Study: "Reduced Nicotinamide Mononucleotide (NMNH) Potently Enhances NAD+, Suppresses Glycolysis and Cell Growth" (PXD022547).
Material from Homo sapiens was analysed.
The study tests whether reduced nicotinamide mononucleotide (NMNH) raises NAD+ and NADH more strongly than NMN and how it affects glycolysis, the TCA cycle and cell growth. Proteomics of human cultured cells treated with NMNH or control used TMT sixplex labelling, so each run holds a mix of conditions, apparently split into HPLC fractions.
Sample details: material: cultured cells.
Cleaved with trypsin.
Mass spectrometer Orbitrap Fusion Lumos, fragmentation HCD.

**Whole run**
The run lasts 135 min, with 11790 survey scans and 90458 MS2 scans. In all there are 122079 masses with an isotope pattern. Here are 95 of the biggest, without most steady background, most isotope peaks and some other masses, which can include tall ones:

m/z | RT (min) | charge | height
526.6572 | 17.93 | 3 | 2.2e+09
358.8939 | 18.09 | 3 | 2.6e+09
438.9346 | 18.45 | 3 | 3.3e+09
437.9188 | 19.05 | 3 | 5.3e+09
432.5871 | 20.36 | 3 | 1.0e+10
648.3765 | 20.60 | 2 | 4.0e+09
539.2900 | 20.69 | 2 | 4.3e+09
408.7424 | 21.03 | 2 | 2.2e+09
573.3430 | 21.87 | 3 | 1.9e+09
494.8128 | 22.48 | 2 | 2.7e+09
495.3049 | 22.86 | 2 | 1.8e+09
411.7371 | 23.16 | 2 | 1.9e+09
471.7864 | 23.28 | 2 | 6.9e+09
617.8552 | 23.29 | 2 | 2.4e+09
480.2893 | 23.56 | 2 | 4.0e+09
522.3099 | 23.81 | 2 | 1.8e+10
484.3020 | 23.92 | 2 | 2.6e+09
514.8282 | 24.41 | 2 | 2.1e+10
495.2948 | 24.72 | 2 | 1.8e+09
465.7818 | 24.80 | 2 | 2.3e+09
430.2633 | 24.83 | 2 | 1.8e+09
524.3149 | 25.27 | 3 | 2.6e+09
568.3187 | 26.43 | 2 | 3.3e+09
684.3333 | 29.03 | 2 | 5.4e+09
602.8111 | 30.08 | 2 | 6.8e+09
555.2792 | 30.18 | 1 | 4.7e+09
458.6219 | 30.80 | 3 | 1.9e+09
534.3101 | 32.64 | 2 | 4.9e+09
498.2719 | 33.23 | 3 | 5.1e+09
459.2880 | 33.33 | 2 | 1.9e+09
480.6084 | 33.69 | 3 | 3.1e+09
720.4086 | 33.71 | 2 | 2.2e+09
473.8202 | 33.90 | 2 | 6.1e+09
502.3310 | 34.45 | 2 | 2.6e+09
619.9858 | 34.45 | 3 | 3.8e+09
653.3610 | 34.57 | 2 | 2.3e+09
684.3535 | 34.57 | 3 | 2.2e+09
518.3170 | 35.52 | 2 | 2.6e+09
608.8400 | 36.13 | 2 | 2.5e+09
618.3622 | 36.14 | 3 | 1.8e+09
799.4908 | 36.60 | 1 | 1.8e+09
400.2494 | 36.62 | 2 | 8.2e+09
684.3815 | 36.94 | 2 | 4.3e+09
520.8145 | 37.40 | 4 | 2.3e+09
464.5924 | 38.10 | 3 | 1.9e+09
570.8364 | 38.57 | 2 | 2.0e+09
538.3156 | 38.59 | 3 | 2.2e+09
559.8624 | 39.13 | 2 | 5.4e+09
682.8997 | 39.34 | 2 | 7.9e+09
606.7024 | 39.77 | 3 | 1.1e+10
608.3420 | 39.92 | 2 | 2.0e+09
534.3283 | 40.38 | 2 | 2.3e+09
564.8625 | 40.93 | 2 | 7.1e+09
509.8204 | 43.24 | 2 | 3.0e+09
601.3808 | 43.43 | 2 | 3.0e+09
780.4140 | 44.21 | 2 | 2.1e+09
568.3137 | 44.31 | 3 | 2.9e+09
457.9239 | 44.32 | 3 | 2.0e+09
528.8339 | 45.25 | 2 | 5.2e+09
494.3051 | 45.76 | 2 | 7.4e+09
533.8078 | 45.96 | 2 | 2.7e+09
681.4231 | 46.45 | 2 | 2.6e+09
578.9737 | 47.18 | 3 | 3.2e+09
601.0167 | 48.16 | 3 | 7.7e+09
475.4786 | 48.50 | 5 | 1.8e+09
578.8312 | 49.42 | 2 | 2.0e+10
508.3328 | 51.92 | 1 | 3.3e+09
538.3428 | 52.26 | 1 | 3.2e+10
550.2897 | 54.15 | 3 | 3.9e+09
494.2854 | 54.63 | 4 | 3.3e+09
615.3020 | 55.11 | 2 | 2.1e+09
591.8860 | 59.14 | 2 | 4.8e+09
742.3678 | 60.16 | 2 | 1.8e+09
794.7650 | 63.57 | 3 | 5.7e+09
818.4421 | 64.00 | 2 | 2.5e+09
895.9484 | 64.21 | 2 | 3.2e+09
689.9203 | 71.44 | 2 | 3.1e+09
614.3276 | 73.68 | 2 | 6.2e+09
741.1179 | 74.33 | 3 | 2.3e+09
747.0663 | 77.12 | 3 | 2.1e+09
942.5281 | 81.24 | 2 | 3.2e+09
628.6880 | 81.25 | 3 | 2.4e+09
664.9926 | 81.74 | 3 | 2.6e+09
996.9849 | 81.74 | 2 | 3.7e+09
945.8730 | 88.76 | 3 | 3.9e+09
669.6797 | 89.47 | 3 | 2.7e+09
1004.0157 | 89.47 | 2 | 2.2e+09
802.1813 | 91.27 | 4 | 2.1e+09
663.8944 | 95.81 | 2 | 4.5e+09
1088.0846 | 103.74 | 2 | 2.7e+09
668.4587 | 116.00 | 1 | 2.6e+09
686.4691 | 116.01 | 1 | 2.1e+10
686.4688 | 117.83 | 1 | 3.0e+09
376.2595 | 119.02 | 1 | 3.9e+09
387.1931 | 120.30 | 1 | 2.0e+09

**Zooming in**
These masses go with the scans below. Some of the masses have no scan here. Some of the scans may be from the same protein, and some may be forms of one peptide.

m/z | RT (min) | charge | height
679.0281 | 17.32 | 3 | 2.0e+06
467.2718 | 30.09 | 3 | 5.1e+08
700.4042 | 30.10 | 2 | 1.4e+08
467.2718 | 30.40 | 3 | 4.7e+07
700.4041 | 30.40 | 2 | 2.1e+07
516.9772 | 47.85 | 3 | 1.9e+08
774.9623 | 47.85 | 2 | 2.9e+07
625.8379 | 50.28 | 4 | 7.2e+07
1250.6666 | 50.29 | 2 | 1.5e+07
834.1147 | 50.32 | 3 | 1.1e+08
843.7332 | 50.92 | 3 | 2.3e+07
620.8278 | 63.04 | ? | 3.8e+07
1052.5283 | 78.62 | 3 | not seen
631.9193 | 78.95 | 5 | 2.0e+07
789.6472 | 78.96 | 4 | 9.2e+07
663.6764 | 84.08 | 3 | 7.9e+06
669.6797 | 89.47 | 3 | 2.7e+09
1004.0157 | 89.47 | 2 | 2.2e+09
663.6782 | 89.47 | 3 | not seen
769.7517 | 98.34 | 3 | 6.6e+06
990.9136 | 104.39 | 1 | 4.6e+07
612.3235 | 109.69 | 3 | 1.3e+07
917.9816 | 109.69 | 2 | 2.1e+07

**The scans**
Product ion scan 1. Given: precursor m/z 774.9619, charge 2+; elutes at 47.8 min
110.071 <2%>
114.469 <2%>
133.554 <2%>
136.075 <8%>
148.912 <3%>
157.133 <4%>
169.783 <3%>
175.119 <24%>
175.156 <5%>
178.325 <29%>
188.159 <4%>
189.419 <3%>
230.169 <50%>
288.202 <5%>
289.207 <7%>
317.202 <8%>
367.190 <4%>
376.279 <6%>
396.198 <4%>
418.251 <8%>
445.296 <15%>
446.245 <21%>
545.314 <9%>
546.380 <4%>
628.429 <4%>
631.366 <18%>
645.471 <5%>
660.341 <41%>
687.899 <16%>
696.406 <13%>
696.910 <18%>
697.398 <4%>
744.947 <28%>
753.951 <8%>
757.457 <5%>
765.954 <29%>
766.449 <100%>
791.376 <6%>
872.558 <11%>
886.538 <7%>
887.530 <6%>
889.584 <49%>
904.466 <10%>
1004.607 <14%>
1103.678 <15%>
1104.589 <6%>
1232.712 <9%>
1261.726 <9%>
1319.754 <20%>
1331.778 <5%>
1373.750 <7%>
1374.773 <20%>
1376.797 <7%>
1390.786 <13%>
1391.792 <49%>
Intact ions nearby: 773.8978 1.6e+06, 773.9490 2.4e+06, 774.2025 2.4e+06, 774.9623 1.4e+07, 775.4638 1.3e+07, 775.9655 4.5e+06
Peptide call: [TMT6plex]-SEVDMLK[TMT6plex]IR
Match probability: 99%
Close rivals: none
Protein: Annexin A2 (ANXA2, P07355) (or a close relative)
Peak assignments: y1 = 175.119 | y2 = 288.202 | y5 = 889.584 | y5^2+ = 445.296 | y6 = 1004.607 | y7 = 1103.678 | y8 = 1232.712 | b1 = 317.202 | b2 = 446.245 | b3 = 545.314 | b4 = 660.341 | b5 = 791.376 | b6 = 904.466 | b7 = 1261.726 | b7^2+ = 631.366 | b8^2+ = 687.899 | y3-NH3 = 628.429 | y5-NH3 = 872.558 | a1 = 289.207 | a2 = 418.251 | parent-H2O^2+ = 765.954 | parent-NH3^2+ = 766.449 | tag ion = 230.169

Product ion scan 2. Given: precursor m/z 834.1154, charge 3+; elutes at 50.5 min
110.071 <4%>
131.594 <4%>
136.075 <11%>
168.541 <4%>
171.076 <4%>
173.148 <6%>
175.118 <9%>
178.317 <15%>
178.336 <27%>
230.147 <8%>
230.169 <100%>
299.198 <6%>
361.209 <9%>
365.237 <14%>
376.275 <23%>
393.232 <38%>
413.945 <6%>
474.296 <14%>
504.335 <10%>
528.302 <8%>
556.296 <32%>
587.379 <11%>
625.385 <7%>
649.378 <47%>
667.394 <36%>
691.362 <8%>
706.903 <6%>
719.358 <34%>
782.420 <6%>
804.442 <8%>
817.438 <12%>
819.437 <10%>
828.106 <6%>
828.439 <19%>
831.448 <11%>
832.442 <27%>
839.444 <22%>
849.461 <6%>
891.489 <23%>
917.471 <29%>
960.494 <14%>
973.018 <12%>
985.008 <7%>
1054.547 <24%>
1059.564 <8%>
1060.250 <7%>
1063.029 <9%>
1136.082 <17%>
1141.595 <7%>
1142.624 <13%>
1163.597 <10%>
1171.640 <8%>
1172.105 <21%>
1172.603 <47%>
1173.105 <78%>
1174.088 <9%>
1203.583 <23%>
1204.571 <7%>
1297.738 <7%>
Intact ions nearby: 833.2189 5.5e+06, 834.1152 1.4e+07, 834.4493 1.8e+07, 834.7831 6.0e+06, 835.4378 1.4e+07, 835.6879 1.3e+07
Peptide call: [TMT6plex]-YYYIQQDTK[TMT6plex]GDYQK[TMT6plex]
Match probability: 99%
Close rivals: none
Protein: Annexin A2 (ANXA2, P07355) (or a close relative)
Peak assignments: y1 = 376.275 | y2 = 504.335 | y3 = 667.394 | y4 = 782.420 | y5 = 839.444 | y7 = 1297.738 | y7^2+ = 649.378 | y11^2+ = 891.489 | y12^2+ = 973.018 | y13^2+ = 1054.547 | b1 = 393.232 | b2 = 556.296 | b3 = 719.358 | b4 = 832.442 | b5 = 960.494 | b7 = 1203.583 | b9^2+ = 831.448 | b11^2+ = 917.471 | b13^2+ = 1063.029 | a1 = 365.237 | a2 = 528.302 | a3 = 691.362 | a4 = 804.442 | parent-H2O^3+ = 828.106 | parent-NH3^3+ = 828.439 | Imm-Y = 136.075 | tag ion = 230.169

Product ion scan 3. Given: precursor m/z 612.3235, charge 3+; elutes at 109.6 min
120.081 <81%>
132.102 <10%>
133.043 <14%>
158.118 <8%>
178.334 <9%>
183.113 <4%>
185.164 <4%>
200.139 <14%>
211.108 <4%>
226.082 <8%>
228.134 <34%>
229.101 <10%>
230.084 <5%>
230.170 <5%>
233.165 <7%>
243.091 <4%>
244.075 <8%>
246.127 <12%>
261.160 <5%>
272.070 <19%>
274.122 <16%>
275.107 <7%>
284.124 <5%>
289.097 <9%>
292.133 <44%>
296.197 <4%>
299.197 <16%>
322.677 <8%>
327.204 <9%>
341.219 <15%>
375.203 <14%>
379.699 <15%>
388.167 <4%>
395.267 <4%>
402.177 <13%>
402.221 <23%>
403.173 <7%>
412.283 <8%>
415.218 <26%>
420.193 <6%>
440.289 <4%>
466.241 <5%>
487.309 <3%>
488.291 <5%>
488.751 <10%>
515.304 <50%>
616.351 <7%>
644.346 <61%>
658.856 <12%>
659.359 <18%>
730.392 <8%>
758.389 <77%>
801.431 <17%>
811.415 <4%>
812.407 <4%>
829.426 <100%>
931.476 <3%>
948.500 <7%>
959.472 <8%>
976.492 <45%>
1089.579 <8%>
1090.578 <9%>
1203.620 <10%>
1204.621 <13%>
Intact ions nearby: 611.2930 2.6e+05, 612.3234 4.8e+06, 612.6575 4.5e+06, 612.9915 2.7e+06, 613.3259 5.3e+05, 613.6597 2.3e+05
Peptide call: [TMT6plex]-GDLENAFLNLVQC[Carbamidomethyl]I
Match probability: 99%
Close rivals: none
Protein: Annexin A2 (ANXA2, P07355)
Peak assignments: y1 = 132.102 | y2 = 292.133 | y3 = 420.193 | b2 = 402.221 | b3 = 515.304 | b4 = 644.346 | b5 = 758.389 | b6 = 829.426 | b7 = 976.492 | b8 = 1089.579 | b9 = 1203.620 | y2-H2O = 274.122 | b6-H2O = 811.415 | b6-NH3 = 812.407 | b7-NH3 = 959.472 | a3 = 487.309 | a4 = 616.351 | a5 = 730.392 | a6 = 801.431 | a7 = 948.500 | int. LN-CO = 200.139 | int. LN = 228.134 | int. FL-CO = 233.165 | int. FL = 261.160 | int. QC[Carbamidomethyl] = 289.097 | int. NLV = 327.204 | int. LNL = 341.219 | int. FLN = 375.203 | int. VQC[Carbamidomethyl] = 388.167 | int. LNLV = 440.289 | Imm-F = 120.081 | Imm-C(cam) = 133.043 | tag ion = 230.170 | b8 iso1 = 1090.578 | b9 iso1 = 1204.621

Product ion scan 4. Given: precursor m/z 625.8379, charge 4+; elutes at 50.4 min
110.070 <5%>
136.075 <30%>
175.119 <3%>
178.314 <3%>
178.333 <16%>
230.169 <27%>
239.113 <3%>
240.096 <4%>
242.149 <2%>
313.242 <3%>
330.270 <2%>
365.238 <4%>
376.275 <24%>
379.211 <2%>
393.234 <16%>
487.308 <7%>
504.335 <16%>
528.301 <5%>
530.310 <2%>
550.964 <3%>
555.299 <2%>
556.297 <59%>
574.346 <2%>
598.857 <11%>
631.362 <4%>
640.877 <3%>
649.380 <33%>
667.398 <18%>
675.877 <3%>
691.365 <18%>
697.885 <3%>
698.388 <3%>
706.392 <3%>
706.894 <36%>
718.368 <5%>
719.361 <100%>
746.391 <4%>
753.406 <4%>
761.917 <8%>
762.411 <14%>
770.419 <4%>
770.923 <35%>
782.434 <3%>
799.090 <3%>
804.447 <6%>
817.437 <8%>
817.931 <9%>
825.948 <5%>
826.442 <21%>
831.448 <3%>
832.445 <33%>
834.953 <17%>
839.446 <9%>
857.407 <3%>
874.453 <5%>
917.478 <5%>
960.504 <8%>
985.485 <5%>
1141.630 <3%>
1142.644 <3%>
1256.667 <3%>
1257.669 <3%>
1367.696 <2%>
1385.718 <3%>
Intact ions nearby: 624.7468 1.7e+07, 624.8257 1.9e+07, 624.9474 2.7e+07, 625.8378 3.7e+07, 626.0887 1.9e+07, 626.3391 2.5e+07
The same neutral mass as scan 2, at another charge and at about the same time. The peaks in common include that scan's b5, b9^2+, b11^2+, y1, y2, y3, y5 and y7^2+.
Peptide call: [TMT6plex]-YYYIQQDTK[TMT6plex]GDYQK[TMT6plex]
Match probability: 99%
Close rivals: none
Protein: Annexin A2 (ANXA2, P07355) (or a close relative)
Peak assignments: y1 = 376.275 | y2 = 504.335 | y3 = 667.398 | y5 = 839.446 | y6^2+ = 598.857 | y7^2+ = 649.380 | y8^2+ = 706.894 | y9^2+ = 770.923 | y10^2+ = 834.953 | b1 = 393.234 | b2 = 556.297 | b3 = 719.361 | b4 = 832.445 | b5 = 960.504 | b9^2+ = 831.448 | b11^2+ = 917.478 | y2-NH3 = 487.308 | y8-H2O^2+ = 697.885 | y9-H2O^2+ = 761.917 | y9-NH3^2+ = 762.411 | y10-H2O^2+ = 825.948 | y10-NH3^2+ = 826.442 | a1 = 365.238 | a2 = 528.301 | a3 = 691.365 | a4 = 804.447 | int. IQ = 242.149 | int. K[TMT6plex]GD = 530.310 | int. DTK[TMT6plex]G = 631.362 | Imm-Y = 136.075 | tag ion = 230.169 | y8-H2O^2+ iso1 = 698.388

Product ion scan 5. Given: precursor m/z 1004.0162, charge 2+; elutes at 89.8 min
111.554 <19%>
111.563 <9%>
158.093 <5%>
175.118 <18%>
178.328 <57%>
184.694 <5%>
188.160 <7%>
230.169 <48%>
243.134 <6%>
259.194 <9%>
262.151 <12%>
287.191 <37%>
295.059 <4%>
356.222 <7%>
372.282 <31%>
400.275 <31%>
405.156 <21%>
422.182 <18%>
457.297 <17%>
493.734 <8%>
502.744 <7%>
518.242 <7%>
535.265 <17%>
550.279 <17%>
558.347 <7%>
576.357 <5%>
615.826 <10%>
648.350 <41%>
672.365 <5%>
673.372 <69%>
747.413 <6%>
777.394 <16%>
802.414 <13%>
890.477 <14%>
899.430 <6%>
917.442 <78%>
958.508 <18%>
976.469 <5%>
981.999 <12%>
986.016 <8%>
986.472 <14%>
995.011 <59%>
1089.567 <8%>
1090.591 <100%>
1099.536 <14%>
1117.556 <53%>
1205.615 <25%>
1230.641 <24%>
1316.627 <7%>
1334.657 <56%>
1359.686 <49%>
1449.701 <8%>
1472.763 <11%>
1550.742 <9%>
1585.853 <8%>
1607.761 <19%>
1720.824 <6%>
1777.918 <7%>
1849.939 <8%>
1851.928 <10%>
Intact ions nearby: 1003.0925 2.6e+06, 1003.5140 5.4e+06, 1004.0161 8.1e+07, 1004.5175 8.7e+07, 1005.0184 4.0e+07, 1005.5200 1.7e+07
Peptide call: [TMT6plex]-GLGTDEDSLIEIIC[Carbamidomethyl]SR
Match probability: 99%
Close rivals: none
Protein: Annexin A2 (ANXA2, P07355) (or a close relative)
Peak assignments: y1 = 175.118 | y2 = 262.151 | y3 = 422.182 | y4 = 535.265 | y5 = 648.350 | y6 = 777.394 | y7 = 890.477 | y9 = 1090.591 | y10 = 1205.615 | y11 = 1334.657 | y12 = 1449.701 | y13 = 1550.742 | y14 = 1607.761 | b1 = 287.191 | b2 = 400.275 | b3 = 457.297 | b4 = 558.347 | b5 = 673.372 | b6 = 802.414 | b7 = 917.442 | b9 = 1117.556 | b10 = 1230.641 | b11 = 1359.686 | b12 = 1472.763 | b13 = 1585.853 | y1-NH3 = 158.093 | y3-NH3 = 405.156 | y4-NH3 = 518.242 | b7-H2O = 899.430 | b8-H2O = 986.472 | a1 = 259.194 | a2 = 372.282 | a9 = 1089.567 | parent-H2O^2+ = 995.011 | int. IE = 243.134 | tag ion = 230.169

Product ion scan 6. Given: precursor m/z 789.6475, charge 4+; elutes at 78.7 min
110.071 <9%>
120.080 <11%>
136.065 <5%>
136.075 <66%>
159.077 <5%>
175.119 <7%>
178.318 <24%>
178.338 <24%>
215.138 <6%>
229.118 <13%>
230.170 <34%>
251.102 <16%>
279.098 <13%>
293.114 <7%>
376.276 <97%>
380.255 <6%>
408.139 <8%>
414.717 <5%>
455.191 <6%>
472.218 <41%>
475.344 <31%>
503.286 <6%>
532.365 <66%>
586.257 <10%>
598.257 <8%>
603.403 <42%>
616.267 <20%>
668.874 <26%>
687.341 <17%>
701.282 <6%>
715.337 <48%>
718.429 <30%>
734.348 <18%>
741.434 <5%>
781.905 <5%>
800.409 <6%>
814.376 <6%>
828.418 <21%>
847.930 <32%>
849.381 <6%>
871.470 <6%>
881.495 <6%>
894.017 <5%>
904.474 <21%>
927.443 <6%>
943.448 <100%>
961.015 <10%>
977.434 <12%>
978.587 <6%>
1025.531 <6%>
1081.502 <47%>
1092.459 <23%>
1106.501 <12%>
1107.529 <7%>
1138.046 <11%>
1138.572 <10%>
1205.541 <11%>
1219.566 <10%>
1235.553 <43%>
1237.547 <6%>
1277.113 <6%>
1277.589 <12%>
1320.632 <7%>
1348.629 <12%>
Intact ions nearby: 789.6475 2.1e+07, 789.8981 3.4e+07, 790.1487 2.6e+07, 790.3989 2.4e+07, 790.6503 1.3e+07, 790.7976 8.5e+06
Peptide call: RAEDGSVIDYELIDQDARDLYDAGVK[TMT6plex]
Match probability: 99%
Close rivals: none
Protein: Annexin A2 (ANXA2, P07355)
Peak assignments: y1 = 376.276 | y2 = 475.344 | y3 = 532.365 | y4 = 603.403 | y5 = 718.429 | y6 = 881.495 | y10^2+ = 668.874 | y13^2+ = 847.930 | y14^2+ = 904.474 | y15^2+ = 961.015 | y16^2+ = 1025.531 | b4 = 472.218 | b6 = 616.267 | b7 = 715.337 | b8 = 828.418 | b8^2+ = 414.717 | b9 = 943.448 | b10 = 1106.501 | b11 = 1235.553 | b12 = 1348.629 | b19^2+ = 1081.502 | b20^2+ = 1138.046 | b21^2+ = 1219.566 | b25^3+ = 927.443 | y12-NH3^2+ = 781.905 | b4-NH3 = 455.191 | b6-H2O = 598.257 | a7 = 687.341 | int. ID = 229.118 | int. DY-CO = 251.102 | int. DY = 279.098 | int. YE = 293.114 | int. DYE = 408.139 | Imm-Y = 136.075 | tag ion = 230.170

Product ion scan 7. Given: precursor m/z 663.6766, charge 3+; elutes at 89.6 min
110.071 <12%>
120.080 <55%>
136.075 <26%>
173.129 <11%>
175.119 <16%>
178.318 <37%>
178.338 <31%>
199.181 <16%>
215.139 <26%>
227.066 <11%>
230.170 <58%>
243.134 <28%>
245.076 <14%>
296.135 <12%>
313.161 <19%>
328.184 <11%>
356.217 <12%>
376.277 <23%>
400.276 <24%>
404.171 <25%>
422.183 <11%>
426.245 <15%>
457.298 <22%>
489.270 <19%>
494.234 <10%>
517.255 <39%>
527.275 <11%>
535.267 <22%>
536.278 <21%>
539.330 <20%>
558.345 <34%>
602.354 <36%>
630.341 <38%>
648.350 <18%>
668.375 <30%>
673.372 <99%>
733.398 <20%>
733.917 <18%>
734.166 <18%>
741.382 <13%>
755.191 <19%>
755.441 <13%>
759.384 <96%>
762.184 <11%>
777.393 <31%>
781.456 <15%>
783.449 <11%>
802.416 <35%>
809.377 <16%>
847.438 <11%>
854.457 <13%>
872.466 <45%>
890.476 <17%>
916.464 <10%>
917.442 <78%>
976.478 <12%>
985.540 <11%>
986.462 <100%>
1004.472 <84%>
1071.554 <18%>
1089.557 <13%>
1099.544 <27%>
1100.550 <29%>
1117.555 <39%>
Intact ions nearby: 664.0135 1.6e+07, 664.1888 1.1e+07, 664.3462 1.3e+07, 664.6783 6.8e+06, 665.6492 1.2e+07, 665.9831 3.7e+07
Peptide call: not identified

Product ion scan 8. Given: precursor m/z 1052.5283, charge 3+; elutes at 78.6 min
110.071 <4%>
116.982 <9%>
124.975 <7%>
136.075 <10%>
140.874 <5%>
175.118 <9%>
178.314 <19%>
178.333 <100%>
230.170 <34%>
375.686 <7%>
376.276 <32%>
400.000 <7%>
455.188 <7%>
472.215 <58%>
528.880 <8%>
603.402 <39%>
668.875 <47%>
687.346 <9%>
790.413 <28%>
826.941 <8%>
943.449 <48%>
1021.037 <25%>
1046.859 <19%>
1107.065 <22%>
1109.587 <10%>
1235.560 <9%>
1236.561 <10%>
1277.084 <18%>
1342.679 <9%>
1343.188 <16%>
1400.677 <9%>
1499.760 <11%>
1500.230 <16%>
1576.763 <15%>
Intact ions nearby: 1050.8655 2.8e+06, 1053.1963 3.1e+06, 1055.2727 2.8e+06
The same neutral mass as scan 6, at another charge and at about the same time. Recurring here: that scan's b4, b9, b11, y1, y4 and y10^2+.
Peptide call: RAEDGSVIDYELIDQDARDLYDAGVK[TMT6plex]
Match probability: 90%
Close rivals: none
Protein: Annexin A2 (ANXA2, P07355)
Peak assignments: y1 = 376.276 | y4 = 603.402 | y8 = 1109.587 | y10^2+ = 668.875 | y12^2+ = 790.413 | y17^2+ = 1107.065 | y22^2+ = 1342.679 | y25^2+ = 1500.230 | b4 = 472.215 | b9 = 943.449 | b11 = 1235.560 | b14 = 1576.763 | b22^2+ = 1277.084 | b4-NH3 = 455.188 | parent-NH3^3+ = 1046.859 | Imm-Y = 136.075 | tag ion = 230.170 | b11 iso1 = 1236.561 | y22^2+ iso1 = 1343.188

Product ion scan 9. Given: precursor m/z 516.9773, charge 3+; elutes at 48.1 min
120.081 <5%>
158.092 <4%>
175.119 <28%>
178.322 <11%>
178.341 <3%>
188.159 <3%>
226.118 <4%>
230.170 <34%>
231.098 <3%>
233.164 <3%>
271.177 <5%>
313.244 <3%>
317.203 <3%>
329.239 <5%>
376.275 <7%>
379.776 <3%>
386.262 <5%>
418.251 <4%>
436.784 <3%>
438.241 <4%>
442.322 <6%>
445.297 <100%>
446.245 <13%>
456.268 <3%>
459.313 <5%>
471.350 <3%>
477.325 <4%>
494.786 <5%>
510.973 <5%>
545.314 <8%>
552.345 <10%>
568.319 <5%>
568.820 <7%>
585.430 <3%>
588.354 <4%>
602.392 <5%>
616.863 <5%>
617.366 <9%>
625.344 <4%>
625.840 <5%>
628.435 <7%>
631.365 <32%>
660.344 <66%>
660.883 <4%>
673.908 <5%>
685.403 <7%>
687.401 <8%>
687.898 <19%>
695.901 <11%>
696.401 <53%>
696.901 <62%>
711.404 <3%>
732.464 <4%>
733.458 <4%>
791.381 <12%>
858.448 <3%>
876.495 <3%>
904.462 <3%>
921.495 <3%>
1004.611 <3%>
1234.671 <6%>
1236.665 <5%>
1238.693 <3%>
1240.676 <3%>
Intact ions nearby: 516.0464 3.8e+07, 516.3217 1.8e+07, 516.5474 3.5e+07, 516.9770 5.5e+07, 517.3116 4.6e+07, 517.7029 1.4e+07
Same neutral mass as scan 1, in a different charge state and at about the same time. The peaks in common include that scan's b3, b4, b5, b6, b7^2+, y1, y5^2+ and y6.
Peptide call: [TMT6plex]-SEVDMLK[TMT6plex]IR
Match probability: 99%
Close rivals: none
Protein: Annexin A2 (ANXA2, P07355) (or a close relative)
Peak assignments: y1 = 175.119 | y4^2+ = 379.776 | y5^2+ = 445.297 | y6 = 1004.611 | y7^2+ = 552.345 | y8^2+ = 616.863 | b1 = 317.203 | b2 = 446.245 | b3 = 545.314 | b4 = 660.344 | b5 = 791.381 | b6 = 904.462 | b7^2+ = 631.365 | y1-NH3 = 158.092 | y2-NH3 = 271.177 | y3-NH3 = 628.435 | y5-NH3^2+ = 436.784 | a2 = 418.251 | parent-H2O^3+ = 510.973 | int. LK[TMT6plex] = 471.350 | int. MLK[TMT6plex] = 602.392 | tag ion = 230.170

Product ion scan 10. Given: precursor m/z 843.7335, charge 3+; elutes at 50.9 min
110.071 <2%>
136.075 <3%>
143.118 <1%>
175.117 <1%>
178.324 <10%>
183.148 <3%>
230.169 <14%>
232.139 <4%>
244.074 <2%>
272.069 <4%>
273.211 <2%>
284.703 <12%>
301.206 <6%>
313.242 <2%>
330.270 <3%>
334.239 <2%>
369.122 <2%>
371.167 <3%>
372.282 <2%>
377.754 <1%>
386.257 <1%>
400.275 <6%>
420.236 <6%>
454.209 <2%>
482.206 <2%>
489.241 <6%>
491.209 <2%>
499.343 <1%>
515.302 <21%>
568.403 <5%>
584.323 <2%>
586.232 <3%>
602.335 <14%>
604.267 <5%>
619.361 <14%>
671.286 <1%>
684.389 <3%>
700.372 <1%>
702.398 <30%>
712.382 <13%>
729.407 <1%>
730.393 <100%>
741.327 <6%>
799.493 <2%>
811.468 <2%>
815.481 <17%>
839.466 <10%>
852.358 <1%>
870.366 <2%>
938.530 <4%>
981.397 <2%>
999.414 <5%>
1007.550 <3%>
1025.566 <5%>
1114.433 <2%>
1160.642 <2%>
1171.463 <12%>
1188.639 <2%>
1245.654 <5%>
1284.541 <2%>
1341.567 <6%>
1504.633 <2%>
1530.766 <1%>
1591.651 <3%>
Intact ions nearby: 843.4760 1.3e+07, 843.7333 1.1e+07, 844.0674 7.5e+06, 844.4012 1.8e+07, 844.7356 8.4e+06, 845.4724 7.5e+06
Peptide call: no peptide assigned

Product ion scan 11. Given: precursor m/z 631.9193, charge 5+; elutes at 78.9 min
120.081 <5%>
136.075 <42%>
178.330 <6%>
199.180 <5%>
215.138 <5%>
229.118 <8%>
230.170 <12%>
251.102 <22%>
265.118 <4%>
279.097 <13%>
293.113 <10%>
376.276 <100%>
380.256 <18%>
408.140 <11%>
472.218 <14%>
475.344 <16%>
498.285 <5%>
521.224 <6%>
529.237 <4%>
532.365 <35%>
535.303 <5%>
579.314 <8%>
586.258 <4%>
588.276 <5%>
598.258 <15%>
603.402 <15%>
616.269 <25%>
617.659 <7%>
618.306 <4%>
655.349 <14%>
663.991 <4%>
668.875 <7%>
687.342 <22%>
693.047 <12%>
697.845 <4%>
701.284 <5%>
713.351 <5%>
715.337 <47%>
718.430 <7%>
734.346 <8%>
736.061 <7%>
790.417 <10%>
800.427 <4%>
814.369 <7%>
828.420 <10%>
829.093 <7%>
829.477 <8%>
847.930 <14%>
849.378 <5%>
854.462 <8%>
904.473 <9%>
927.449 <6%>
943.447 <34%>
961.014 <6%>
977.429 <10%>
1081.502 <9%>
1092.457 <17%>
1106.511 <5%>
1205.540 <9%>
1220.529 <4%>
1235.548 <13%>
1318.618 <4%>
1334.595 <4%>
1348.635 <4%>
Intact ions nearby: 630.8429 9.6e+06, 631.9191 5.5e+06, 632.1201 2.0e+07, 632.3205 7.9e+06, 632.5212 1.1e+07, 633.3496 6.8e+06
Same neutral mass as scan 6, in a different charge state and at about the same time. The peaks in common include that scan's y2, y3, y4, y5, y10^2+, y13^2+, y14^2+ and y15^2+.
Peptide call: RAEDGSVIDYELIDQDARDLYDAGVK[TMT6plex]
Match probability: 99%
Close rivals: none
Protein: Annexin A2 (ANXA2, P07355)
Peak assignments: y1 = 376.276 | y2 = 475.344 | y3 = 532.365 | y4 = 603.402 | y5 = 718.430 | y10^2+ = 668.875 | y12^2+ = 790.417 | y13^2+ = 847.930 | y14^2+ = 904.473 | y15^2+ = 961.014 | b4 = 472.218 | b5 = 529.237 | b5^2+ = 265.118 | b6 = 616.269 | b7 = 715.337 | b8 = 828.420 | b9 = 943.447 | b10 = 1106.511 | b11 = 1235.548 | b12 = 1348.635 | b19^2+ = 1081.502 | b6-H2O = 598.258 | a6 = 588.276 | a7 = 687.342 | a8 = 800.427 | int. ID = 229.118 | int. DY-CO = 251.102 | int. DY = 279.097 | int. YE = 293.113 | int. DYE = 408.140 | int. IDYE = 521.224 | Imm-Y = 136.075 | tag ion = 230.170

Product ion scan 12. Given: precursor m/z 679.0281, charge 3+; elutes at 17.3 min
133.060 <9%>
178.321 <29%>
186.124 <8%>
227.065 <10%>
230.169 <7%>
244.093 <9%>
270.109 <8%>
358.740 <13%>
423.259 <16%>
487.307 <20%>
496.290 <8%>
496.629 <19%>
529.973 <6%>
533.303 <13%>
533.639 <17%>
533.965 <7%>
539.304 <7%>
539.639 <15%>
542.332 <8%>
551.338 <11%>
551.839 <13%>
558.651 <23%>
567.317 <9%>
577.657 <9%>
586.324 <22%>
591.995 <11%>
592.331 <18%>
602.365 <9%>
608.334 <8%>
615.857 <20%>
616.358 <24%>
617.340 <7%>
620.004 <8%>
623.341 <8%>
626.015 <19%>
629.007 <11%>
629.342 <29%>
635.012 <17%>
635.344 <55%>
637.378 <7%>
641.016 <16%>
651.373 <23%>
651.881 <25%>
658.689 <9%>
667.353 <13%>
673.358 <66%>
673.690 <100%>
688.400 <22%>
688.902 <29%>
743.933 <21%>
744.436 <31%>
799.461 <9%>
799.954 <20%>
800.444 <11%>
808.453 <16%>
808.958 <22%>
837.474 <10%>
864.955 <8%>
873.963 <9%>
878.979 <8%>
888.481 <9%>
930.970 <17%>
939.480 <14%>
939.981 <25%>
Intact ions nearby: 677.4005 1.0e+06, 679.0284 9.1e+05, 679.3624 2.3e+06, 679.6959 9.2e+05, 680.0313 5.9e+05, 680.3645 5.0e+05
Peptide call: unknown

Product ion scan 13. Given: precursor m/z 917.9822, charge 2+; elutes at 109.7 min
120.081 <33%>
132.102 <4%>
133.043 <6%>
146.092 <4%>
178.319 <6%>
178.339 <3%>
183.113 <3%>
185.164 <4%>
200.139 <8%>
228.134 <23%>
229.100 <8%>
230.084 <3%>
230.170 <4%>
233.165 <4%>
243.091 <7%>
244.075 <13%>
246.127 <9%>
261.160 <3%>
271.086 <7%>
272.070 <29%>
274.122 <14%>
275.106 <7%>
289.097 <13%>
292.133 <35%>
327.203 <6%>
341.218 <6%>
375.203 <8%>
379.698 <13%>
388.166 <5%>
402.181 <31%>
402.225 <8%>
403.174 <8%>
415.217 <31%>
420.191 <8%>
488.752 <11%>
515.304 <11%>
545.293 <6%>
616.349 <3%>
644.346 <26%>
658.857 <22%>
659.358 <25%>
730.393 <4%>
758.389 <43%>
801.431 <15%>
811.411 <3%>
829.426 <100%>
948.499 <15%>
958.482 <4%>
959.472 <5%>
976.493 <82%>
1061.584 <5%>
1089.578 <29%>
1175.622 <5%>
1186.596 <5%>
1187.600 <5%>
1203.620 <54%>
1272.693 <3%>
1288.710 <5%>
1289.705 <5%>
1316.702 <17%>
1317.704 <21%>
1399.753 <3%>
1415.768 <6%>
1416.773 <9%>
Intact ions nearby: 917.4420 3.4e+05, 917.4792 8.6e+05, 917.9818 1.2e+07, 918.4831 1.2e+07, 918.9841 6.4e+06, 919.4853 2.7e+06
The same neutral mass as scan 3, at another charge and at about the same time. Shared peaks include that scan's b5, b6, b7, b8, b9, y1, y2 and y3.
Peptide call: [TMT6plex]-GDLENAFLNLVQC[Carbamidomethyl]I
Match probability: 99%
Close rivals: none
Protein: Annexin A2 (ANXA2, P07355)
Peak assignments: y1 = 132.102 | y2 = 292.133 | y3 = 420.191 | b3 = 515.304 | b4 = 644.346 | b5 = 758.389 | b6 = 829.426 | b7 = 976.493 | b8 = 1089.578 | b9 = 1203.620 | b10 = 1316.702 | b11 = 1415.768 | y2-H2O = 274.122 | y3-H2O = 402.181 | b6-H2O = 811.411 | b7-H2O = 958.482 | b7-NH3 = 959.472 | b9-NH3 = 1186.596 | a4 = 616.349 | a5 = 730.393 | a6 = 801.431 | a7 = 948.499 | a8 = 1061.584 | a9 = 1175.622 | a10 = 1288.710 | int. LN-CO = 200.139 | int. LN = 228.134 | int. FL-CO = 233.165 | int. FL = 261.160 | int. QC[Carbamidomethyl] = 289.097 | int. NLV = 327.203 | int. LNL = 341.218 | int. FLN = 375.203 | int. VQC[Carbamidomethyl] = 388.166 | Imm-F = 120.081 | Imm-C(cam) = 133.043 | tag ion = 230.170 | b9-NH3 iso1 = 1187.600 | a10 iso1 = 1289.705 | b10 iso1 = 1317.704 | b11 iso1 = 1416.773

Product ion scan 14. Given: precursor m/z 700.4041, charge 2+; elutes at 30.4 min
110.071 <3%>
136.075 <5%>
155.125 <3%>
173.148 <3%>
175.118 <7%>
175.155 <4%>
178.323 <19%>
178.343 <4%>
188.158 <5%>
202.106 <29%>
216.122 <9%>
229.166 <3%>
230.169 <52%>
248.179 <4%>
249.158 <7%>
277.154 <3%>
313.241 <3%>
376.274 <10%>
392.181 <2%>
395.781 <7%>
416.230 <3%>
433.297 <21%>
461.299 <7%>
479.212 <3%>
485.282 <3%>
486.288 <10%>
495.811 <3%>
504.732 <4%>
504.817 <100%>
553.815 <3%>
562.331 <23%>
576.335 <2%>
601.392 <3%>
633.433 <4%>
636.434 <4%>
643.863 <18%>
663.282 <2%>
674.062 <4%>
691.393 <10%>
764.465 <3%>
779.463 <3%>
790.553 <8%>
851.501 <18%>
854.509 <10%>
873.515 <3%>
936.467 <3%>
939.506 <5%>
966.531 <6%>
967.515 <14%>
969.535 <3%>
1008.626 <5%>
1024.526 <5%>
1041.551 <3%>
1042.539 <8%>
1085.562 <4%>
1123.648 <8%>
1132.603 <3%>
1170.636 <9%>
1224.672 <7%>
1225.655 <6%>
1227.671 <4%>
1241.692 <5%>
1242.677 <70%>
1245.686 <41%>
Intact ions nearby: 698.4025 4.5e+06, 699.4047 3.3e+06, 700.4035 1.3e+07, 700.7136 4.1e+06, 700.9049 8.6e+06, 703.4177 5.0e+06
Peptide call: LYDSMK[TMT6plex]GK[TMT6plex]
Match probability: 99%
Close rivals: none
Protein: Annexin A2 (ANXA2, P07355) (or a close relative)
Peak assignments: y1 = 376.274 | y2 = 433.297 | y3 = 790.553 | y4^2+ = 461.299 | y5 = 1008.626 | y5^2+ = 504.817 | y6 = 1123.648 | y6^2+ = 562.331 | y7^2+ = 643.863 | b2 = 277.154 | b3 = 392.181 | b4 = 479.212 | b6 = 967.515 | b7 = 1024.526 | y5-H2O^2+ = 495.811 | y6-NH3^2+ = 553.815 | a2 = 249.158 | parent-H2O^2+ = 691.393 | int. SMK[TMT6plex] = 576.335 | Imm-Y = 136.075 | tag ion = 230.169

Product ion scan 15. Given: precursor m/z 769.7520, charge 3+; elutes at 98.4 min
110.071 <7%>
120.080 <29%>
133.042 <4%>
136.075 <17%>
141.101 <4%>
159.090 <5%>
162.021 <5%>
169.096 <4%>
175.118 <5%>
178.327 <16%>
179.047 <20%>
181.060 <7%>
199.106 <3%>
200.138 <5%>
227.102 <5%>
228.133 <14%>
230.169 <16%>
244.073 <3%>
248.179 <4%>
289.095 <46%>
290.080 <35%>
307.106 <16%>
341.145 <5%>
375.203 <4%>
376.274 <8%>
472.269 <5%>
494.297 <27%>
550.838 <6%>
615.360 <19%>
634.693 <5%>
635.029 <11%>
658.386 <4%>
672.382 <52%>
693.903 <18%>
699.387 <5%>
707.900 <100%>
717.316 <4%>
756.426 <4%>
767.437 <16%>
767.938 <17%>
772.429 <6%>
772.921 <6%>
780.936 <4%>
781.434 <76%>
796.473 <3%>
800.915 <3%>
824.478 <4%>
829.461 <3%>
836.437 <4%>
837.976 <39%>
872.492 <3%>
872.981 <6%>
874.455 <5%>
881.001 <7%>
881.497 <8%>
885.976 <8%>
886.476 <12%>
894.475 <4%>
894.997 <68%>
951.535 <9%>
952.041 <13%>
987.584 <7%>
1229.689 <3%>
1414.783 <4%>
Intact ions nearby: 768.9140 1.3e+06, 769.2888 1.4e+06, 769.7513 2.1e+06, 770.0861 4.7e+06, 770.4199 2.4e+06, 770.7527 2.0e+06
Peptide call: [TMT6plex]-EVK[TMT6plex]GDLENAFLNLVQC[Carbamidomethyl]
Match probability: 99%
Close rivals: none
Protein: Annexin A2 (ANXA2, P07355)
Peak assignments: y1 = 179.047 | y2 = 307.106 | b5 = 987.584 | b5^2+ = 494.297 | b6^2+ = 550.838 | b7^2+ = 615.360 | b8^2+ = 672.382 | b9 = 1414.783 | b9^2+ = 707.900 | b10^2+ = 781.434 | b11^2+ = 837.976 | b12^2+ = 894.997 | b13^2+ = 951.535 | y2-H2O = 289.095 | y2-NH3 = 290.080 | b9-NH3^2+ = 699.387 | b10-H2O^2+ = 772.429 | b10-NH3^2+ = 772.921 | b11-NH3^2+ = 829.461 | b12-NH3^2+ = 886.476 | int. LN-CO = 200.138 | int. LN = 228.133 | int. FLN = 375.203 | Imm-F = 120.080 | Imm-C(cam) = 133.042 | tag ion = 230.169 | b13^2+ iso1 = 952.041

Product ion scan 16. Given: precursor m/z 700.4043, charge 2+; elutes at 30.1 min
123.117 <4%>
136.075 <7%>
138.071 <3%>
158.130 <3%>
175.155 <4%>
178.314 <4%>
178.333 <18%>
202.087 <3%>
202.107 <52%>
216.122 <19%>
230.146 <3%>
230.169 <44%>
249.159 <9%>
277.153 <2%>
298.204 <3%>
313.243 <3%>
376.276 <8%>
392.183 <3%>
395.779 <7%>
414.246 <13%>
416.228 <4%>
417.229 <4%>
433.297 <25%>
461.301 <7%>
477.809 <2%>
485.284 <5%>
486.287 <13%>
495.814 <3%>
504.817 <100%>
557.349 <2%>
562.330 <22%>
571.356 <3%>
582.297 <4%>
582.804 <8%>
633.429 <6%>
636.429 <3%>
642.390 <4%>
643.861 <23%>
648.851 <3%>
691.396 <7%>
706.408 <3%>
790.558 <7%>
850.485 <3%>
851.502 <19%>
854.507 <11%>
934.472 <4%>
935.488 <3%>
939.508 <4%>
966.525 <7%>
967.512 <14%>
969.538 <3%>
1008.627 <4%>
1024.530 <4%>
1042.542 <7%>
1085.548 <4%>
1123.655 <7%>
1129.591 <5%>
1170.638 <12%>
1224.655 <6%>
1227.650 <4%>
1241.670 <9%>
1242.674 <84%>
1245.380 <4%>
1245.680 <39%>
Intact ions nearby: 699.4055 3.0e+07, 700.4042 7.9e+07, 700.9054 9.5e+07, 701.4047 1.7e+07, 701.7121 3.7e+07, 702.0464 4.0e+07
Same precursor as scan 14 and at about the same time. Shared peaks include scan 14's y2, y3, y4^2+, y5, y5^2+, y6, y6^2+ and y7^2+.
Peptide call: LYDSMK[TMT6plex]GK[TMT6plex]
Match probability: 99%
Close rivals: none
Protein: Annexin A2 (ANXA2, P07355) (or a close relative)
Peak assignments: y1 = 376.276 | y2 = 433.297 | y3 = 790.558 | y4^2+ = 461.301 | y5 = 1008.627 | y5^2+ = 504.817 | y6 = 1123.655 | y6^2+ = 562.330 | y7^2+ = 643.861 | b2 = 277.153 | b3 = 392.183 | b6 = 967.512 | b7 = 1024.530 | y5-H2O^2+ = 495.814 | a2 = 249.159 | parent-H2O^2+ = 691.396 | Imm-Y = 136.075 | tag ion = 230.169

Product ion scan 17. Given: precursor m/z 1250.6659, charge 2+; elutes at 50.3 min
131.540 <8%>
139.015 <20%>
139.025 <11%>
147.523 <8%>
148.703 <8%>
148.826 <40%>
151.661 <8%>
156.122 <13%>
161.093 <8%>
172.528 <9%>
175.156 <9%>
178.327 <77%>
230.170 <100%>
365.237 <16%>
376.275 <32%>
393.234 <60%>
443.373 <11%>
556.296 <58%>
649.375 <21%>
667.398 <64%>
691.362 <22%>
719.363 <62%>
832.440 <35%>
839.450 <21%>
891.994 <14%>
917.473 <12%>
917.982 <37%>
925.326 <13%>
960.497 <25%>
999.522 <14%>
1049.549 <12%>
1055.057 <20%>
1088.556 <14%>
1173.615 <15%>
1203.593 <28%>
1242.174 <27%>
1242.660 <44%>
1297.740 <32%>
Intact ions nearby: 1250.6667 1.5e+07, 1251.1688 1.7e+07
The same neutral mass as scan 4, at another charge and at about the same time. Shared peaks include scan 4's b3, b4, b5, b11^2+, y1, y3, y5 and y7^2+.
Peptide call: [TMT6plex]-YYYIQQDTK[TMT6plex]GDYQK[TMT6plex]
Match probability: 99%
Close rivals: none
Protein: Annexin A2 (ANXA2, P07355) (or a close relative)
Peak assignments: y1 = 376.275 | y3 = 667.398 | y5 = 839.450 | y7 = 1297.740 | y7^2+ = 649.375 | b1 = 393.234 | b2 = 556.296 | b3 = 719.363 | b4 = 832.440 | b5 = 960.497 | b6 = 1088.556 | b7 = 1203.593 | b11^2+ = 917.473 | a1 = 365.237 | a3 = 691.362 | parent-NH3^2+ = 1242.174 | tag ion = 230.170

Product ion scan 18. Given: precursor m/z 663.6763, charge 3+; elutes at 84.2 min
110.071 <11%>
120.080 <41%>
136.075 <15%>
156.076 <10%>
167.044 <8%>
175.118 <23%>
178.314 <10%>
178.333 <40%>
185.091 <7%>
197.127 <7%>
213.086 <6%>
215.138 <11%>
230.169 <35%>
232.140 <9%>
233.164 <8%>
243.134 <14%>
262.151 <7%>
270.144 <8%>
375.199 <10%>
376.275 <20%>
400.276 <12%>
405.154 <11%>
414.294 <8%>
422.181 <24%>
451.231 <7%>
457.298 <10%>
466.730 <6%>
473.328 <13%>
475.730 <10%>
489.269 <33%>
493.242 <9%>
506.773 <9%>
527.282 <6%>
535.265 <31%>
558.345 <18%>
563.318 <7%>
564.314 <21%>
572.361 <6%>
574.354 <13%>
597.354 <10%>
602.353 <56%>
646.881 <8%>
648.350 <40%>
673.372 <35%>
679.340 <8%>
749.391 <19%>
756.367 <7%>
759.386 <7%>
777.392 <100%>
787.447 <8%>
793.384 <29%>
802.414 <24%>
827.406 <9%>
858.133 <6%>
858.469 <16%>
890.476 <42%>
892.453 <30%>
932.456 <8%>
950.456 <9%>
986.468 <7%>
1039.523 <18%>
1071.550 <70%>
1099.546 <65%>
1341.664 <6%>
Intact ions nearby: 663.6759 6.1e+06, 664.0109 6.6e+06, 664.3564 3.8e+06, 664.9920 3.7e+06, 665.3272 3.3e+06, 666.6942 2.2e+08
Relative to scan 5, this peptide measures about 18.01 Da lighter. Recurring here: that scan's b6, y1, y2, y3, y4, y5, y6 and y7. Shifted by that mass: that scan's b9 to 1099.546, b11 to 1341.664.
Peptide call: [TMT6plex]-GLGTDED[Dehydrated]SLIEIIC[Carbamidomethyl]SR
Match probability: 65%
Close rivals: [TMT6plex]-GLGTDEDS[Dehydrated]LIEIIC[Carbamidomethyl]SR (25%)
Localization is not certain.
Protein: Annexin A2 (ANXA2, P07355) (or a close relative)
Peak assignments for the first candidate: y1 = 175.118 | y2 = 262.151 | y3 = 422.181 | y4 = 535.265 | y5 = 648.350 | y6 = 777.392 | y7 = 890.476 | b2 = 400.276 | b3 = 457.298 | b4 = 558.345 | b5 = 673.372 | b6 = 802.414 | b8 = 986.468 | b9 = 1099.546 | b11 = 1341.664 | y3-NH3 = 405.154 | y6-H2O = 759.386 | a9 = 1071.550 | tag ion = 230.169

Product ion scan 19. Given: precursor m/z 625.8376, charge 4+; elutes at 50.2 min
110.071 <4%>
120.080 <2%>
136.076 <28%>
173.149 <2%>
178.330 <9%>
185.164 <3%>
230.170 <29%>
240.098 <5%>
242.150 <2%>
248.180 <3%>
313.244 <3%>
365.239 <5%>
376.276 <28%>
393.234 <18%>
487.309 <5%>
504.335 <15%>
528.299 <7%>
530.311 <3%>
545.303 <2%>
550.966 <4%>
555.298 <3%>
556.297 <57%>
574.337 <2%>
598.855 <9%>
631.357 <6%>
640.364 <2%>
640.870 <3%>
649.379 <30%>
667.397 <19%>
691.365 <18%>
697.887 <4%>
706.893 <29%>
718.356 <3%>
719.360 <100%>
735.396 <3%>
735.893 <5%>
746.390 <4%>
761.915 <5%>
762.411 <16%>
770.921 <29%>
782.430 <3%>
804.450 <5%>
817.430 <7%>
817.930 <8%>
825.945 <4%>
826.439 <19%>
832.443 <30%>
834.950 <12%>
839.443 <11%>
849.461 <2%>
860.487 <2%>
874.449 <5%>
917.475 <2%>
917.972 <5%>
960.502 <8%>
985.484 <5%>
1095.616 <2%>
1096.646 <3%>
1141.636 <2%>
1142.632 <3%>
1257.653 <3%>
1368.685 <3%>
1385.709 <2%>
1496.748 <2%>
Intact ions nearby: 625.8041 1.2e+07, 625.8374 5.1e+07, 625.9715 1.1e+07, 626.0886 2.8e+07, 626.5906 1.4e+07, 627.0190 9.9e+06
The same precursor as scan 4 and at about the same time. Shared peaks include scan 4's y2, y3, y5, y6^2+, y7^2+, y8^2+, y9^2+ and y10^2+.
Peptide call: [TMT6plex]-YYYIQQDTK[TMT6plex]GDYQK[TMT6plex]
Match probability: 99%
Close rivals: none
Protein: Annexin A2 (ANXA2, P07355) (or a close relative)
Peak assignments: y1 = 376.276 | y2 = 504.335 | y3 = 667.397 | y4 = 782.430 | y5 = 839.443 | y6^2+ = 598.855 | y7^2+ = 649.379 | y8^2+ = 706.893 | y9^2+ = 770.921 | y10^2+ = 834.950 | b1 = 393.234 | b2 = 556.297 | b3 = 719.360 | b4 = 832.443 | b5 = 960.502 | b11^2+ = 917.475 | y2-NH3 = 487.309 | y7-NH3^2+ = 640.870 | y8-H2O^2+ = 697.887 | y9-H2O^2+ = 761.915 | y9-NH3^2+ = 762.411 | y10-H2O^2+ = 825.945 | y10-NH3^2+ = 826.439 | a1 = 365.239 | a2 = 528.299 | a3 = 691.365 | a4 = 804.450 | int. IQ = 242.150 | int. K[TMT6plex]GD = 530.311 | int. DTK[TMT6plex] = 574.337 | int. DTK[TMT6plex]G = 631.357 | Imm-Y = 136.076 | tag ion = 230.170

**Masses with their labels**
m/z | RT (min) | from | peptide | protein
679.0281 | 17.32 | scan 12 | unknown | -
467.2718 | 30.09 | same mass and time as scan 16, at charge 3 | LYDSMK[TMT6plex]GK[TMT6plex] | ANXA2 (or a close relative)
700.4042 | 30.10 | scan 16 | LYDSMK[TMT6plex]GK[TMT6plex] | ANXA2 (or a close relative)
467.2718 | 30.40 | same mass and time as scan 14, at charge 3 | LYDSMK[TMT6plex]GK[TMT6plex] | ANXA2 (or a close relative)
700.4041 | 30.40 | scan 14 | LYDSMK[TMT6plex]GK[TMT6plex] | ANXA2 (or a close relative)
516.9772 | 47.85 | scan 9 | [TMT6plex]-SEVDMLK[TMT6plex]IR | ANXA2 (or a close relative)
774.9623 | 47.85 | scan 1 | [TMT6plex]-SEVDMLK[TMT6plex]IR | ANXA2 (or a close relative)
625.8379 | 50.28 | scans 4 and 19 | [TMT6plex]-YYYIQQDTK[TMT6plex]GDYQK[TMT6plex] | ANXA2 (or a close relative)
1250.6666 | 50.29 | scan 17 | [TMT6plex]-YYYIQQDTK[TMT6plex]GDYQK[TMT6plex] | ANXA2 (or a close relative)
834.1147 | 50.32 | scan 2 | [TMT6plex]-YYYIQQDTK[TMT6plex]GDYQK[TMT6plex] | ANXA2 (or a close relative)
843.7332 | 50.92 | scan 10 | unknown | -
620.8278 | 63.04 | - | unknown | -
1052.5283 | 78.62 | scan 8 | RAEDGSVIDYELIDQDARDLYDAGVK[TMT6plex] | ANXA2
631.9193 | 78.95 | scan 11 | RAEDGSVIDYELIDQDARDLYDAGVK[TMT6plex] | ANXA2
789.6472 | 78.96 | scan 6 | RAEDGSVIDYELIDQDARDLYDAGVK[TMT6plex] | ANXA2
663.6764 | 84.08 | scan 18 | [TMT6plex]-GLGTDED[Dehydrated]SLIEIIC[Carbamidomethyl]SR (site uncertain) | ANXA2 (or a close relative)
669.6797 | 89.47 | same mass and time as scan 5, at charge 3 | [TMT6plex]-GLGTDEDSLIEIIC[Carbamidomethyl]SR | ANXA2 (or a close relative)
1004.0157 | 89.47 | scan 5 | [TMT6plex]-GLGTDEDSLIEIIC[Carbamidomethyl]SR | ANXA2 (or a close relative)
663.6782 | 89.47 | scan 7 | unknown | -
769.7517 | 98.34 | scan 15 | [TMT6plex]-EVK[TMT6plex]GDLENAFLNLVQC[Carbamidomethyl] | ANXA2
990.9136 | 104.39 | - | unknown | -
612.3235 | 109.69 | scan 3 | [TMT6plex]-GDLENAFLNLVQC[Carbamidomethyl]I | ANXA2
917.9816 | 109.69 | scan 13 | [TMT6plex]-GDLENAFLNLVQC[Carbamidomethyl]I | ANXA2

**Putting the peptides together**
- Scans 1, 2, 3, 4, 5, 6, 8, 9, 11, 13, 14, 15, 16, 17, 18 and 19: 7 peptides of Annexin A2 (ANXA2, P07355). These scans cover residues 120-135, 179-204, 247-263, 274-281, 296-304 and 316-329 of its 339 residues. 4 of the peptides could also come from a close relative.